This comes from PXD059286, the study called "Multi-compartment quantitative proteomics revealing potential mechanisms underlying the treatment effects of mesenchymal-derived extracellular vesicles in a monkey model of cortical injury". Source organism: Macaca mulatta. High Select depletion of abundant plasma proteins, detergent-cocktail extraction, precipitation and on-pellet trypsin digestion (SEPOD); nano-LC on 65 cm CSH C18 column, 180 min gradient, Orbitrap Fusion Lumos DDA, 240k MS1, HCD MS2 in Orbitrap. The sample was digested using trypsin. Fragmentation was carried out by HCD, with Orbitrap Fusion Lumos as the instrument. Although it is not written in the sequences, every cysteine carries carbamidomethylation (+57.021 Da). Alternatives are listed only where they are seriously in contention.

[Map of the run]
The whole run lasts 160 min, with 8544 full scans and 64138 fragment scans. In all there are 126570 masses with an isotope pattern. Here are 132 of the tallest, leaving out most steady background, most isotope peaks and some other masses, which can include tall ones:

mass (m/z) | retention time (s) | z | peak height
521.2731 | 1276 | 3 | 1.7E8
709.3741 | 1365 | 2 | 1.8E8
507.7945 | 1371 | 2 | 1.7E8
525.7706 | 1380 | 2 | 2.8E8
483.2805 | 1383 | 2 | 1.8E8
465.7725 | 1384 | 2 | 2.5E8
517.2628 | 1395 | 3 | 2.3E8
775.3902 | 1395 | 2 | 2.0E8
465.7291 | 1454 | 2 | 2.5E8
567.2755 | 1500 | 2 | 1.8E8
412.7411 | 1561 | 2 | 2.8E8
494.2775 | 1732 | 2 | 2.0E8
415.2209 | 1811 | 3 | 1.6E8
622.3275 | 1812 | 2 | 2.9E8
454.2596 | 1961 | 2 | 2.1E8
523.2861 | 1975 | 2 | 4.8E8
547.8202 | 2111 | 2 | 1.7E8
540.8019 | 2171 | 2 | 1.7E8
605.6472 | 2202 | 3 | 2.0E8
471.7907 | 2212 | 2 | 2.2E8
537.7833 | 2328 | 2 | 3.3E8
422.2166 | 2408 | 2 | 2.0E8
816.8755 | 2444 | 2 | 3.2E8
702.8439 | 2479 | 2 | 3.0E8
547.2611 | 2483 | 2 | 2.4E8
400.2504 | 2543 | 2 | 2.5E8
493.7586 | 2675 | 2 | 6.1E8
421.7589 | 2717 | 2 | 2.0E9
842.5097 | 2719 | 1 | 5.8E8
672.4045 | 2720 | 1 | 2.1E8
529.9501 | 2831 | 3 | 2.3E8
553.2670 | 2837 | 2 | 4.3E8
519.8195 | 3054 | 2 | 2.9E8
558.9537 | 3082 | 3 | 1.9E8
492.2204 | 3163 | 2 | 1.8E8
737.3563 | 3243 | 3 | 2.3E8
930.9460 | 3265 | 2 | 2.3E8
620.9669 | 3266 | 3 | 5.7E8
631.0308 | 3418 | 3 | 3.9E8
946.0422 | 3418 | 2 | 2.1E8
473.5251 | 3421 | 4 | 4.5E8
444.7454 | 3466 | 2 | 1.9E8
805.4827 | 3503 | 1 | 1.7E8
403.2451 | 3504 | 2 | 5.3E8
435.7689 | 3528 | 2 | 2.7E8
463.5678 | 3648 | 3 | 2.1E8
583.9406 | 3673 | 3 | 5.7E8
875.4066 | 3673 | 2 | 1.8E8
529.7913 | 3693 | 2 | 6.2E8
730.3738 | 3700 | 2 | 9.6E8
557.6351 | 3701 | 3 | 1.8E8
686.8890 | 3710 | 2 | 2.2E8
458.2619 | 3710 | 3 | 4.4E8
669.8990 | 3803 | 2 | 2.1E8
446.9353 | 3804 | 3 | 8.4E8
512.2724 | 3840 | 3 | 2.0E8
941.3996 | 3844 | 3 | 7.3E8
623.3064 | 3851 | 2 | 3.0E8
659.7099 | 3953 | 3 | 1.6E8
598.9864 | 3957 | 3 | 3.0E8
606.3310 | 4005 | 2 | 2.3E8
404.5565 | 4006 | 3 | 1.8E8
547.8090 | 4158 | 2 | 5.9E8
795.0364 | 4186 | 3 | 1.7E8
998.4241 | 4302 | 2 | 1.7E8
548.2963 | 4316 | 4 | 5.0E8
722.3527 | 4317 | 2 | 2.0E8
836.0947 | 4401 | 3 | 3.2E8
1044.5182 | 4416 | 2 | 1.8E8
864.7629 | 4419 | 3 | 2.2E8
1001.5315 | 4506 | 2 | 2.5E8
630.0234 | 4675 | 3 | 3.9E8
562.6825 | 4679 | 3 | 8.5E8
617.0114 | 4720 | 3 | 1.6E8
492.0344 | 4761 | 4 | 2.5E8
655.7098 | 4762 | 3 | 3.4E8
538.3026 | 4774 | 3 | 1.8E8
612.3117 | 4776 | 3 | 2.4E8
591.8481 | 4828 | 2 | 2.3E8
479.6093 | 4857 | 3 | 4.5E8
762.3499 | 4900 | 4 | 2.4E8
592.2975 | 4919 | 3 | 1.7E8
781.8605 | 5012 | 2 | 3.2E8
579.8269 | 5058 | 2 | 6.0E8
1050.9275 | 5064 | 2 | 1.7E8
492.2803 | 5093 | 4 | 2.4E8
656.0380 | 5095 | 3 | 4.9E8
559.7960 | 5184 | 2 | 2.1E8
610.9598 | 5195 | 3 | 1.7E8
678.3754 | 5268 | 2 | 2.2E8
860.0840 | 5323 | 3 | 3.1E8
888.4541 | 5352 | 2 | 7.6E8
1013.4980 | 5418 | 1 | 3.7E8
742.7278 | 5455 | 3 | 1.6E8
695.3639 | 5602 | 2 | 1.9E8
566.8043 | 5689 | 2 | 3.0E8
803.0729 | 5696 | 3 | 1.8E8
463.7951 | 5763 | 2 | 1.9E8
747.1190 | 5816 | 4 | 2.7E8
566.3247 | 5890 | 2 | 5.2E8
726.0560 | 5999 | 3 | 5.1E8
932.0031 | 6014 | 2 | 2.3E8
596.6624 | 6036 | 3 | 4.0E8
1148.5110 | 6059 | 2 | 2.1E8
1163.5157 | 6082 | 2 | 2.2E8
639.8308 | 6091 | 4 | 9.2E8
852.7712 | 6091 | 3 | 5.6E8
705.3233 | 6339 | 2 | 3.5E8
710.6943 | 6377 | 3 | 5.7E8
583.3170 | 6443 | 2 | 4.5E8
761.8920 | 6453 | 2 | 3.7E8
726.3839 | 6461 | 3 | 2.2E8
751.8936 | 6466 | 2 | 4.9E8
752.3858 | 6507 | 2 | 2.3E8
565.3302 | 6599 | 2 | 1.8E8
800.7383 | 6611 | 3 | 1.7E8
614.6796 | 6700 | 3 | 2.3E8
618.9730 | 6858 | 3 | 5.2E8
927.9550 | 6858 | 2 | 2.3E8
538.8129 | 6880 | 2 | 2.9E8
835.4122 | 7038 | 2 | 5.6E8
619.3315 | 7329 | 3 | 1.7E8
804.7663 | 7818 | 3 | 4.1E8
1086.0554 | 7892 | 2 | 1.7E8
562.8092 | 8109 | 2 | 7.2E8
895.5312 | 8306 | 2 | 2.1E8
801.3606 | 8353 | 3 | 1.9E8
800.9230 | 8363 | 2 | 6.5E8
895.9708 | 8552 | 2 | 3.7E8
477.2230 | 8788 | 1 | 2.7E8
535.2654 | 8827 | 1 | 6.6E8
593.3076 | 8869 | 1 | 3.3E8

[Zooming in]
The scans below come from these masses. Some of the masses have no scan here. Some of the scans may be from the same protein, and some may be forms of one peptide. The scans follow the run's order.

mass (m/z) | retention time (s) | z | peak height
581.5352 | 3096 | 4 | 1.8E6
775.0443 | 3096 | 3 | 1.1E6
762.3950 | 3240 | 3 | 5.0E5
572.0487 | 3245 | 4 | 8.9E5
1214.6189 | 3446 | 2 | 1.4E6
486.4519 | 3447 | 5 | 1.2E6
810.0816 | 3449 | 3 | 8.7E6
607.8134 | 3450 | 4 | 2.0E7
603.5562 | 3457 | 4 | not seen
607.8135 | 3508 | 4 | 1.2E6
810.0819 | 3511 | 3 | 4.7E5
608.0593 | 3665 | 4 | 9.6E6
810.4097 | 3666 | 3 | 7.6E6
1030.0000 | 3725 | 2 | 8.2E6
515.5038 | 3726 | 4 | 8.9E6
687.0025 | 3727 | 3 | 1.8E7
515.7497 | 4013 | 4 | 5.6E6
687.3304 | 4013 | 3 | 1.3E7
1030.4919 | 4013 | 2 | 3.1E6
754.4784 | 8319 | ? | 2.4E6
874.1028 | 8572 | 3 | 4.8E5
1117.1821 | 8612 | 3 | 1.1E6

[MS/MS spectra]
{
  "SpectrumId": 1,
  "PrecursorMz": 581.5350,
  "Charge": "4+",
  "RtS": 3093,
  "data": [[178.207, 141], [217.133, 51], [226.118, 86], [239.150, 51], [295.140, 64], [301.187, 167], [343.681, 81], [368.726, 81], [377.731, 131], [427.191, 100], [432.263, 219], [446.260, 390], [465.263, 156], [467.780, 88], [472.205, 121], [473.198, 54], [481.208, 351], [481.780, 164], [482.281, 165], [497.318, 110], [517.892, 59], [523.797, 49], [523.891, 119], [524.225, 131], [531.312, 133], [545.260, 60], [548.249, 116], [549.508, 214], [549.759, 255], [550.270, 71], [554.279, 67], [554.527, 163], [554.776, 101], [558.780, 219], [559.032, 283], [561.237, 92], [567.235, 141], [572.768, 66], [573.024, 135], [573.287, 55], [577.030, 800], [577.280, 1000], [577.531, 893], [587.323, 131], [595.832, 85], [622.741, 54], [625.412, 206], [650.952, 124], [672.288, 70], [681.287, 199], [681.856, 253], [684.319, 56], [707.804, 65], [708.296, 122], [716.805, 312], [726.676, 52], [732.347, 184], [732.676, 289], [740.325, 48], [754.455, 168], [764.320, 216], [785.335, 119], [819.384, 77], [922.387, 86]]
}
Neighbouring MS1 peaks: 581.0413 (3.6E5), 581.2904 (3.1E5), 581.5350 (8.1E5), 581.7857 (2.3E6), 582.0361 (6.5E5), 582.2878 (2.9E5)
Peaks accounted for: no ion series assigned
ID: unidentified

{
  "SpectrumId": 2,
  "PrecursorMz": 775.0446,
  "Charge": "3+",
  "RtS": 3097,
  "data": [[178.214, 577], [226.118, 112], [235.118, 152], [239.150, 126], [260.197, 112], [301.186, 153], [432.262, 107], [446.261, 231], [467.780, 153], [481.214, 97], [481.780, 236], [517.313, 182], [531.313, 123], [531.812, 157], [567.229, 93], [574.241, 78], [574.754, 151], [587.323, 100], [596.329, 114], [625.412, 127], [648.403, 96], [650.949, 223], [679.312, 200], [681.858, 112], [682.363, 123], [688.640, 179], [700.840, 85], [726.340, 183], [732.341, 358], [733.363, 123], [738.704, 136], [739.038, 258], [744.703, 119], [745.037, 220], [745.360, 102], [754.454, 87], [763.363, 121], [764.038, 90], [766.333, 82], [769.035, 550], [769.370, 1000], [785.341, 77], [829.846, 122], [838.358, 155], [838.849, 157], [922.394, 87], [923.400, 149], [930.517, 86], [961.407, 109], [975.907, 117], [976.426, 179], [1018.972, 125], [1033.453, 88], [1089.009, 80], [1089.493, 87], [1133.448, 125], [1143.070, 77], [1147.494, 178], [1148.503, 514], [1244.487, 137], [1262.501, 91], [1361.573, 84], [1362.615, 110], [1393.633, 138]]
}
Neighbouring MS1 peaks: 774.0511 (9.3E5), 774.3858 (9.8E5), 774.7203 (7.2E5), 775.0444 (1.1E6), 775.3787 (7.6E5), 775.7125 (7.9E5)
Peaks accounted for: 239.150 b2-NH3, 260.197 y2, 446.261 b7++, 481.214 y7++, 481.780 b8++, 531.313 b9++, 531.812 b9++ M+1, 567.229 y9++, 587.323 b10-NH3++, 625.412 b5, 648.403 y5, 681.858 b12++, 682.363 b12++ M+1, 754.454 b6, 769.035 p-H2O+++, 769.370 p-NH3+++, 785.341 y13++, 829.846 b14-NH3++, 838.358 b14++, 961.407 y7, 975.907 b16++, 1089.009 b18++, 1133.448 y9, 1244.487 y10-H2O, 1262.501 y10, 1361.573 y11
ID: VRQLKEHAVEGDCDFQLLK plus a calcium ion in place of two protons (+37.947 Da), site not determined (90%)

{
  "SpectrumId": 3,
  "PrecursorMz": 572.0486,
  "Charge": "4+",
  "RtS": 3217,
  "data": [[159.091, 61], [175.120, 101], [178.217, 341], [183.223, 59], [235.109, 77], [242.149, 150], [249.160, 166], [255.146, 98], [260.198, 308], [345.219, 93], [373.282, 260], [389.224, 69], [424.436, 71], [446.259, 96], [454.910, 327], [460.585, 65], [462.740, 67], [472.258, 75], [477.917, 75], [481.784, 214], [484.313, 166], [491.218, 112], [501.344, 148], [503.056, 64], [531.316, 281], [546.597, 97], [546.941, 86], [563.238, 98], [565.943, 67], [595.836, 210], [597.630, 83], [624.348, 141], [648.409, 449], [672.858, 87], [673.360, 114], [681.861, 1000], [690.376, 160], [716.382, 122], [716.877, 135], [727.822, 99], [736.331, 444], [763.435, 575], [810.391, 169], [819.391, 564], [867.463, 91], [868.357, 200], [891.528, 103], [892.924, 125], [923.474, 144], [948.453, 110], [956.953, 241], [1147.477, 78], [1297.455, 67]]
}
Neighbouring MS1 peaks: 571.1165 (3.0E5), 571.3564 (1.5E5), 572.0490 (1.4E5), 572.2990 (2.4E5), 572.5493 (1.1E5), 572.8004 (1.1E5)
Relative to scan 2, the neutral mass is about 37.95 Da lighter. The peaks in common include scan 2's b7++, b8++, b9++, b12++, y2 and y5. Shifted by that mass, divided by the ion's charge: that scan's b14++ to 819.391, b16++ to 956.953, y7 to 923.474.
Peaks accounted for: 242.149 QL internal, 249.160 b4++, 260.198 y2, 373.282 y3, 446.259 b7++, 454.910 b12+++, 481.784 b8++, 484.313 y4-NH3, 501.344 y4, 531.316 b9++, 546.597 b14+++, 595.836 b10++, 624.348 b11++, 648.409 y5, 672.858 b12-H2O++, 673.360 b12-H2O++ M+1, 681.861 b12++, 763.435 y6, 810.391 b14-H2O++, 819.391 b14++, 891.528 b7, 892.924 b15++, 923.474 y7, 948.453 b16-NH3++, 956.953 b16++
ID: VRQLKEHAVEGDCDFQLLK (99%)

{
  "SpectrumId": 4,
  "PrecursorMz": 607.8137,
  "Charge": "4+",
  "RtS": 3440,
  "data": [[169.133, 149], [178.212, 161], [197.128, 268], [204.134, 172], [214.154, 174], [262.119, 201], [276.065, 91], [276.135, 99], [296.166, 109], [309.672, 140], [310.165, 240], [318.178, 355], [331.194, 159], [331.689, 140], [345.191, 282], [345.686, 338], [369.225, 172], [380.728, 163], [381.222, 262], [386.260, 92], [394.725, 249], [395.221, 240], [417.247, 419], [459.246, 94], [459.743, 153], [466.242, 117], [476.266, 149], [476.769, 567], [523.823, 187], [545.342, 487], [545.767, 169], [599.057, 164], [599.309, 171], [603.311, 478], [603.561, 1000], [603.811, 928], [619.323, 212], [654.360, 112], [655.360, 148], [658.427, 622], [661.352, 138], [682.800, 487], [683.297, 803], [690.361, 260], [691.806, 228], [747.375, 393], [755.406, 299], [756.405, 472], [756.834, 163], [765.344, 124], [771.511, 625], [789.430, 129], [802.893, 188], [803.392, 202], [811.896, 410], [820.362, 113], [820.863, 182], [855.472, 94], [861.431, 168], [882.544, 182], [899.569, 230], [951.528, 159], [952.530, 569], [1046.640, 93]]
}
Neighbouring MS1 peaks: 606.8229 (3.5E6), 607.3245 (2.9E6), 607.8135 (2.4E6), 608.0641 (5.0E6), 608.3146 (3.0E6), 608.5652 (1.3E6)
Peaks accounted for: 204.134 y2, 214.154 a2, 276.065 DC internal, 276.135 FQ internal, 309.672 b5-H2O++, 310.165 b5-NH3++, 318.178 y3, 345.191 b6-H2O++, 345.686 b6-NH3++, 386.260 y7++, 394.725 b7-H2O++, 395.221 b7-NH3++, 417.247 y4, 459.246 b8-H2O++, 459.743 b8-NH3++, 466.242 KEHA internal, 523.823 y9++, 545.342 y5, 545.767 b10-NH3++, 603.311 p-H2O++++, 603.561 p-NH3++++, 603.811 p-NH3++++ M+1, 619.323 b5-NH3, 658.427 y6, 661.352 y11++, 682.800 b12-H2O++, 683.297 b12-NH3++, 690.361 b6-NH3, 691.806 b12++, 747.375 y13++, 756.834 b13-NH3++, 765.344 b13++, 771.511 y7, 789.430 b7-NH3, 802.893 y14-H2O++, 803.392 y14-NH3++, 811.896 y14++, 820.362 b14-H2O++, 820.863 b14-NH3++, 861.431 y15++, 882.544 y8-NH3, 899.569 y8, 1046.640 y9
ID: QLKEHAVEGDCDFQLLKVNGK (99%)
Further peaks fit a co-eluting peptide: FNPVTGEVPPR/2 at m/z 606.82, with 262.119 b2, 369.225 y3, 654.360 y6, 755.406 y7, 951.528 y9

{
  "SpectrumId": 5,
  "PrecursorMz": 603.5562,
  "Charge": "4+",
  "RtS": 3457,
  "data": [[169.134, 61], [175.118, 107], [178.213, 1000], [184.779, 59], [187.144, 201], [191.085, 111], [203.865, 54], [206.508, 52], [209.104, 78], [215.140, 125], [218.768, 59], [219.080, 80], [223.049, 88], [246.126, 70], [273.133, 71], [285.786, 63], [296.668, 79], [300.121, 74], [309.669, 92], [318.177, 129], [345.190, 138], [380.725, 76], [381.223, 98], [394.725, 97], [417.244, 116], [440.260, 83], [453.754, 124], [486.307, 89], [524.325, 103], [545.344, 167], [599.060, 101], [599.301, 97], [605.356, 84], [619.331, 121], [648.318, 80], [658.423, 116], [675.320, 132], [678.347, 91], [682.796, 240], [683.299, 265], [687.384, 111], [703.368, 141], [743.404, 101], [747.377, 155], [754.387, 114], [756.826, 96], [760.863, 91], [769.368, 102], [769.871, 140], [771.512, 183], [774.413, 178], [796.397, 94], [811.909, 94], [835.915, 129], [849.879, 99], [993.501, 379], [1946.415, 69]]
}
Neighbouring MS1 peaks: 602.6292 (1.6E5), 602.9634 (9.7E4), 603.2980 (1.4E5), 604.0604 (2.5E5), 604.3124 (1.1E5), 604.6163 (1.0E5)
Compared with scan 4, this peptide measures about 17.03 Da lighter. The peaks in common include that scan's y3, y4, y5, y6, y7, y13++ and y14++. Moved by the same mass, divided by the ion's charge: scan 4's b12++ to 683.299, b13++ to 756.826.
Peaks accounted for: 318.177 y3, 417.244 y4, 545.344 y5, 599.060 p-H2O++++, 599.301 p-NH3++++, 619.331 b5, 658.423 y6, 683.299 b12++, 747.377 y13++, 756.826 b13++, 771.512 y7, 811.909 y14++
ID: [-17.0265]-QLKEHAVEGDCDFQLLKVNGK (99%)

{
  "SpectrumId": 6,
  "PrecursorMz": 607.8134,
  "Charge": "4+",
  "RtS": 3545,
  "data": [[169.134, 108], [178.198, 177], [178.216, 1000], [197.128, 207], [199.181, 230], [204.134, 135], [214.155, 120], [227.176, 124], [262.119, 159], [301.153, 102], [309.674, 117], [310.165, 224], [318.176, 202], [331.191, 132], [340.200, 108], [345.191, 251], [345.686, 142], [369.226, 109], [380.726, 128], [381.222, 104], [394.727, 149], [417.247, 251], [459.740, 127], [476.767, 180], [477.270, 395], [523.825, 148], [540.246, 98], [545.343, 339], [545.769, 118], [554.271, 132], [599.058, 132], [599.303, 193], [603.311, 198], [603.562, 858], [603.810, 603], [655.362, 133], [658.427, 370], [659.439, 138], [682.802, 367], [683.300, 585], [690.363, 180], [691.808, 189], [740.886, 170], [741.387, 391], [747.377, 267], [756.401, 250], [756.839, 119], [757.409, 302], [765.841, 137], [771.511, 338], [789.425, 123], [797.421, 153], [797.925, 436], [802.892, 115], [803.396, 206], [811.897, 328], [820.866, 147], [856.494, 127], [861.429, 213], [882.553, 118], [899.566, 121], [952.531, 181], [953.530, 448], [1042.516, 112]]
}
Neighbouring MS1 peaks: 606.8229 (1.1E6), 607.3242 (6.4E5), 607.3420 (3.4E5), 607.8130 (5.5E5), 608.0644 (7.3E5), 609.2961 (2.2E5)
The same precursor as scan 4, but 2 min later. Recurring here: that scan's y5, y6, y7, y8, y9++, y13++, y14++ and y15++.
Peaks accounted for: 199.181 LL-CO internal, 204.134 y2, 214.155 a2, 227.176 LL internal, 301.153 y3-NH3, 309.674 b5-H2O++, 310.165 b5-NH3++, 318.176 y3, 345.191 b6-H2O++, 345.686 b6-NH3++, 394.727 b7-H2O++, 417.247 y4, 459.740 b8-NH3++, 523.825 y9++, 545.343 y5, 545.769 b10-NH3++, 554.271 b10++, 603.311 p-H2O++++, 603.562 p-NH3++++, 603.810 p-NH3++++ M+1, 658.427 y6, 682.802 b12-H2O++, 683.300 b12-NH3++, 690.363 b6-NH3, 691.808 b12++, 747.377 y13++, 756.839 b13-NH3++, 771.511 y7, 789.425 b7-NH3, 802.892 y14-H2O++, 803.396 y14-NH3++, 811.897 y14++, 820.866 b14-NH3++, 861.429 y15++, 882.553 y8-NH3, 899.566 y8
ID: QLKEHAVEGDCDFQLLKVNGK (99%)

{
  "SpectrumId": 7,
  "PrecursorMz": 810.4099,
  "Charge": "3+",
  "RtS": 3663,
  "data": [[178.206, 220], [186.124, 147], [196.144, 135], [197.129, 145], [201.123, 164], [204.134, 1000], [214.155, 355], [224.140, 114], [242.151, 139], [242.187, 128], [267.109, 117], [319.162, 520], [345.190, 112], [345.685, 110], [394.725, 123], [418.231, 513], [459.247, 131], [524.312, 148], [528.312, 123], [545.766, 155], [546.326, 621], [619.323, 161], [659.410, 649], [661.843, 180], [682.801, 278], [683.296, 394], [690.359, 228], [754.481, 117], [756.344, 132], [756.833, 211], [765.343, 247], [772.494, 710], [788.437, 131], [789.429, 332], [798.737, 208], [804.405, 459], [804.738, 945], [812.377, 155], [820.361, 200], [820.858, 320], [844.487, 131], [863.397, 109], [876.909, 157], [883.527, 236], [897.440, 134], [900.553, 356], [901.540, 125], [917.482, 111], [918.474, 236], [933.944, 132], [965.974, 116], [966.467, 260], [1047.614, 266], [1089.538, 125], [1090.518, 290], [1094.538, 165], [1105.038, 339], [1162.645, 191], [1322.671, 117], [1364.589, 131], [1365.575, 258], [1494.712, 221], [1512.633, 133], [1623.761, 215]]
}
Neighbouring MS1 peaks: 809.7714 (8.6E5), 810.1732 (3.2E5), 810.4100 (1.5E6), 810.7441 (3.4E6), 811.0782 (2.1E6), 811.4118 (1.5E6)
Relative to scan 4, the neutral mass is about 0.98 Da heavier. Shared peaks include scan 4's b13++ and y2. Shifted by that mass: scan 4's y3 to 319.162, y4 to 418.231, y5 to 546.326, y6 to 659.410, y7 to 772.494.
Peaks accounted for: 186.124 y2-H2O, 204.134 y2, 214.155 a2, 224.140 b2-H2O, 242.151 b2, 242.187 LK internal, 267.109 EH internal, 319.162 y3, 345.190 b6-H2O++, 345.685 b6-NH3++, 394.725 b7-H2O++, 418.231 y4, 459.247 b8-H2O++, 524.312 y9++, 545.766 b10-NH3++, 546.326 y5, 619.323 b5-NH3, 659.410 y6, 661.843 y11++, 682.801 b12-H2O++, 683.296 b12-NH3++, 690.359 b6-NH3, 756.344 b13-H2O++, 756.833 b13-NH3++, 765.343 b13++, 772.494 y7, 788.437 b7-H2O, 789.429 b7-NH3, 804.405 p-H2O+++, 804.738 p-NH3+++, 812.377 y14++, 820.361 b14-H2O++, 820.858 b14-NH3++, 876.909 b15-H2O++, 883.527 y8-NH3, 897.440 y16++, 900.553 y8, 917.482 b8-H2O, 918.474 b8-NH3, 933.944 b16-NH3++, 965.974 y17++, 1047.614 y9, 1089.538 b10-H2O, 1090.518 b10-NH3, 1094.538 y19++, 1105.038 b19-NH3++, 1162.645 y10, 1322.671 y11, 1364.589 b12-H2O, 1365.575 b12-NH3, 1494.712 y13, 1512.633 b13-NH3, 1623.761 y14
ID: QLKEHAVEGDCDFQLLKVN[+0.9840]GK (99%)

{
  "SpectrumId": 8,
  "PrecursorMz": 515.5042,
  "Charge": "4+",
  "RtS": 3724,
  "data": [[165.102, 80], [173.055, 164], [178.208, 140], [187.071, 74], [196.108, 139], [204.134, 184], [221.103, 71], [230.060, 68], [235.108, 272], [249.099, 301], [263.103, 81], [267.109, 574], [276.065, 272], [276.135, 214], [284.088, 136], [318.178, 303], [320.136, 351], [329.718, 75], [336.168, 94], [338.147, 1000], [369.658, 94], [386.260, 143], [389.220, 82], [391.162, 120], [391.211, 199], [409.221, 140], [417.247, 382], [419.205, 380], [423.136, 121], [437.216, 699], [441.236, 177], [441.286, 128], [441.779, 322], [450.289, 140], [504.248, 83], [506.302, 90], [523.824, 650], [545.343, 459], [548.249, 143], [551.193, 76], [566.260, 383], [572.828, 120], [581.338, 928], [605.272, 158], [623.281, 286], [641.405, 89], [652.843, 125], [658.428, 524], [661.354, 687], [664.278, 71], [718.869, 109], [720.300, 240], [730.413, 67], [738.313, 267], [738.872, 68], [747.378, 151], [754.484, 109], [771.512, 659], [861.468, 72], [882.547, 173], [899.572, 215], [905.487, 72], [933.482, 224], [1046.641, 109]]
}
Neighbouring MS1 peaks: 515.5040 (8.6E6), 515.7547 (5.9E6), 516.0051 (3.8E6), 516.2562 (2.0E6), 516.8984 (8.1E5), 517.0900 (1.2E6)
Against scan 6, this peptide measures about 369.24 Da lighter. Shared peaks include scan 6's y3, y4, y5, y6, y7, y8, y9++ and y13++. Shifted by that mass, divided by the ion's charge: that scan's b10++ to 369.658 (b7++ here).
Peaks accounted for: 173.055 GD internal, 187.071 EG internal, 204.134 y2, 235.108 DF-CO internal, 249.099 b2-H2O, 263.103 DF internal, 267.109 b2, 276.065 DC internal, 276.135 FQ internal, 318.178 y3, 320.136 b3-H2O, 329.718 y6++, 338.147 b3, 369.658 b7++, 386.260 y7++, 389.220 FQL internal, 391.162 DFQ internal, 409.221 a4, 417.247 y4, 419.205 b4-H2O, 423.136 CDF internal, 437.216 b4, 441.236 y11+++, 441.779 y8-NH3++, 450.289 y8++, 504.248 DFQL internal, 523.824 y9++, 545.343 y5, 551.193 CDFQ internal, 566.260 b5, 572.828 y10-NH3++, 581.338 y10++, 605.272 b6-H2O, 623.281 b6, 641.405 y6-NH3, 652.843 y11-NH3++, 658.428 y6, 661.354 y11++, 718.869 y12++, 720.300 b7-H2O, 738.313 b7, 747.378 y13++, 754.484 y7-NH3, 771.512 y7, 882.547 y8-NH3, 899.572 y8, 1046.641 y9
ID: EHAVEGDCDFQLLKVNGK (99%)

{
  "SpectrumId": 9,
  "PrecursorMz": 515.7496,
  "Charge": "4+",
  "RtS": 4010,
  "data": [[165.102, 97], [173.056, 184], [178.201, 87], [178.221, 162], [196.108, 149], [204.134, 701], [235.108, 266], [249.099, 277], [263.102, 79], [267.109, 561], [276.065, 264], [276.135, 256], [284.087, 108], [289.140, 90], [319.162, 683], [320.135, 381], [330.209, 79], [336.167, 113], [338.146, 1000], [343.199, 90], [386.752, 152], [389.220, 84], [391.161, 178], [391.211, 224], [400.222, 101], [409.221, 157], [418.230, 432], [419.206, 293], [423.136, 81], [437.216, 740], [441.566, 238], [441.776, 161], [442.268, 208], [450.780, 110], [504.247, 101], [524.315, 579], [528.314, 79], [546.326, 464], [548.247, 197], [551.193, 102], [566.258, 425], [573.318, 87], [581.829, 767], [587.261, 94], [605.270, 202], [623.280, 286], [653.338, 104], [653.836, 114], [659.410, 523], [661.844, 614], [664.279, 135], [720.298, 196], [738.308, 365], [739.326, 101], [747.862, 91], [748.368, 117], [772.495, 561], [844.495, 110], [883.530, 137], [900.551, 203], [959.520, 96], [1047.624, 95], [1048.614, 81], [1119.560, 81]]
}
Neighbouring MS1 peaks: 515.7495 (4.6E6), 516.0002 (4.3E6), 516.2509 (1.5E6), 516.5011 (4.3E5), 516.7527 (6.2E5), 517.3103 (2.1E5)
Compared with scan 8, this peptide measures about 0.98 Da heavier. Shared peaks include that scan's b2, b3, b4, b5, b6, b7 and y2. Shifted by that mass, divided by the ion's charge: scan 8's y3 to 319.162, y4 to 418.230, y5 to 546.326, y6 to 659.410, y6++ to 330.209.
Peaks accounted for: 173.056 GD internal, 204.134 y2, 235.108 DF-CO internal, 249.099 b2-H2O, 263.102 DF internal, 267.109 b2, 276.065 DC internal, 276.135 FQ internal, 319.162 y3, 320.135 b3-H2O, 330.209 y6++, 338.146 b3, 343.199 KVN[+0.9840] internal, 386.752 y7++, 389.220 FQL internal, 391.161 DFQ internal, 400.222 y4-H2O, 409.221 a4, 418.230 y4, 419.206 b4-H2O, 423.136 CDF internal, 437.216 b4, 441.566 y11+++, 442.268 y8-NH3++, 450.780 y8++, 504.247 DFQL internal, 524.315 y9++, 546.326 y5, 551.193 CDFQ internal, 566.258 b5, 573.318 y10-NH3++, 581.829 y10++, 605.270 b6-H2O, 623.280 b6, 659.410 y6, 661.844 y11++, 720.298 b7-H2O, 738.308 b7, 747.862 y13++, 748.368 y13++ M+1, 772.495 y7, 883.530 y8-NH3, 900.551 y8, 1047.624 y9
ID: EHAVEGDCDFQLLKVN[+0.9840]GK (99%)

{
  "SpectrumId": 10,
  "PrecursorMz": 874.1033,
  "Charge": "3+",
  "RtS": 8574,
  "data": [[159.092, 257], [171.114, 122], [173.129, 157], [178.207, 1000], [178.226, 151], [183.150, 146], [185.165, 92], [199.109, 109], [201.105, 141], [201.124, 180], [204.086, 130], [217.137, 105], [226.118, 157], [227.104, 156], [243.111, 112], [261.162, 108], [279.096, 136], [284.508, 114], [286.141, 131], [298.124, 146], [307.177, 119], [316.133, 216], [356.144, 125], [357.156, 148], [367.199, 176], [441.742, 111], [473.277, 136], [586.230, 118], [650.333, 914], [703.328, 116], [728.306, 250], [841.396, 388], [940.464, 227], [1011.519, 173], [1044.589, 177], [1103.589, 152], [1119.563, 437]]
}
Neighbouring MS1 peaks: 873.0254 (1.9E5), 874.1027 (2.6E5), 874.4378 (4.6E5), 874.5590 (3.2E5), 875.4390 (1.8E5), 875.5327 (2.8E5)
Peaks accounted for: 159.092 immonium W, 171.114 VA internal, 199.109 a2, 227.104 b2, 243.111 NQ internal, 286.141 AVD internal, 367.199 y3, 586.230 b5, 650.333 y5, 728.306 b7, 841.396 b8, 940.464 b9, 1119.563 y9
ID: PETEEAALVAVDYINQNLPWGYK (90%)

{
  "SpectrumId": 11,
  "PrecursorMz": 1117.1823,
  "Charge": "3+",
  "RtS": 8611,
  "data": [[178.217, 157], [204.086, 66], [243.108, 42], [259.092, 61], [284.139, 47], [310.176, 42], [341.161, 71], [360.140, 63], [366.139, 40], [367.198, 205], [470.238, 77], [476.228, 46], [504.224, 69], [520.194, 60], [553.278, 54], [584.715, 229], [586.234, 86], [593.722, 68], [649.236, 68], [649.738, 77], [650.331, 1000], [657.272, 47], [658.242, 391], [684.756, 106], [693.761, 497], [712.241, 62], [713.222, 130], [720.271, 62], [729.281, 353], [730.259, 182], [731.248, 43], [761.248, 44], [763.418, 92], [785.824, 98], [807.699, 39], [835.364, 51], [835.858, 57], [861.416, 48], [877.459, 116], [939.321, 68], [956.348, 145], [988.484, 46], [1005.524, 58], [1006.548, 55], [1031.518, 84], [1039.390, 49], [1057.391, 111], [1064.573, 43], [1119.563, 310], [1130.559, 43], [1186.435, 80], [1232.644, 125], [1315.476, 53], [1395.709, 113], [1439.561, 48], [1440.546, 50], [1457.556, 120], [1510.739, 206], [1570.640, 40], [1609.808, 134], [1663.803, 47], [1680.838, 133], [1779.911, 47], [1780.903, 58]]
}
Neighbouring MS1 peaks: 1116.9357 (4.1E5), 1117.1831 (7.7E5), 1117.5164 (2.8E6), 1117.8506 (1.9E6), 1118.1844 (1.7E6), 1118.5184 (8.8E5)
Compared with scan 10, the neutral mass is about 729.24 Da heavier. The peaks in common include scan 10's y3, y5 and y9. Shifted by that mass: scan 10's b2 to 956.348 (b8 here), b5 to 1315.476 (b11 here), b7 to 1457.556 (b13 here), b8 to 1570.640 (b14 here).
Peaks accounted for: 243.108 NQ internal, 259.092 EE internal, 284.139 PW internal, 310.176 y2, 341.161 PWG internal, 360.140 ETE internal, 367.198 y3, 470.238 INQN internal, 504.224 PWGY internal, 553.278 y4, 586.234 PETEE internal, 650.331 y5, 657.272 PETEEA internal, 712.241 b6-H2O, 713.222 b6-NH3, 763.418 y6, 877.459 y7, 939.321 b8-NH3, 956.348 b8, 988.484 y8-NH3, 1005.524 y8, 1039.390 b9-H2O, 1057.391 b9, 1119.563 y9, 1186.435 b10, 1232.644 y10, 1315.476 b11, 1395.709 y11, 1457.556 b13, 1510.739 y12, 1570.640 b14, 1609.808 y13, 1663.803 y14-NH3, 1680.838 y14, 1779.911 y15, 1780.903 y15 M+1
ID: QPNCDDPETEEAALVAVDYINQNLPWGYK (98%)

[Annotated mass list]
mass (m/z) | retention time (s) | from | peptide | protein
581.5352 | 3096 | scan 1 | not assigned | -
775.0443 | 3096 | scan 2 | VRQLKEHAVEGDCDFQLLK + a calcium ion in place of two protons (+37.947 Da) (site open) | AHSG
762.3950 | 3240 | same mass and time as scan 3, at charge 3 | VRQLKEHAVEGDCDFQLLK | AHSG
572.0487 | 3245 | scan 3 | VRQLKEHAVEGDCDFQLLK | AHSG
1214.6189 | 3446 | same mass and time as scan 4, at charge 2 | QLKEHAVEGDCDFQLLKVNGK | AHSG
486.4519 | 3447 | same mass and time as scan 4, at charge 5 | QLKEHAVEGDCDFQLLKVNGK | AHSG
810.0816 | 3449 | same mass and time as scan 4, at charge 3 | QLKEHAVEGDCDFQLLKVNGK | AHSG
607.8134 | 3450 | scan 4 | QLKEHAVEGDCDFQLLKVNGK | AHSG
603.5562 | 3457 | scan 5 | [-17.0265]-QLKEHAVEGDCDFQLLKVNGK | AHSG
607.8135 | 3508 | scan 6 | QLKEHAVEGDCDFQLLKVNGK | AHSG
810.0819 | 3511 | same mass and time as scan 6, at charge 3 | QLKEHAVEGDCDFQLLKVNGK | AHSG
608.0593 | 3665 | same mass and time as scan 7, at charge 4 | QLKEHAVEGDCDFQLLKVN[+0.9840]GK | AHSG
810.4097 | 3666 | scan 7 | QLKEHAVEGDCDFQLLKVN[+0.9840]GK | AHSG
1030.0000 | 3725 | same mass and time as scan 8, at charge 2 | EHAVEGDCDFQLLKVNGK | AHSG
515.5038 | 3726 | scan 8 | EHAVEGDCDFQLLKVNGK | AHSG
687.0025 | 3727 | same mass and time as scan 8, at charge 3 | EHAVEGDCDFQLLKVNGK | AHSG
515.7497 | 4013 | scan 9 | EHAVEGDCDFQLLKVN[+0.9840]GK | AHSG
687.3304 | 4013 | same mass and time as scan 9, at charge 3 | EHAVEGDCDFQLLKVN[+0.9840]GK | AHSG
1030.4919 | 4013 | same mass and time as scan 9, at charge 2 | EHAVEGDCDFQLLKVN[+0.9840]GK | AHSG
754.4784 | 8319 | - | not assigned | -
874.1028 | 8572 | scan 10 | PETEEAALVAVDYINQNLPWGYK | AHSG
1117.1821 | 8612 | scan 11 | QPNCDDPETEEAALVAVDYINQNLPWGYK | AHSG

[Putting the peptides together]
- Scans 2, 3, 4, 5, 6, 7, 8, 9, 10 and 11: 5 peptides of Alpha-2-HS-glycoprotein (AHSG, F6WRS6). These scans cover residues 29-57 and 91-113 of its 356 residues.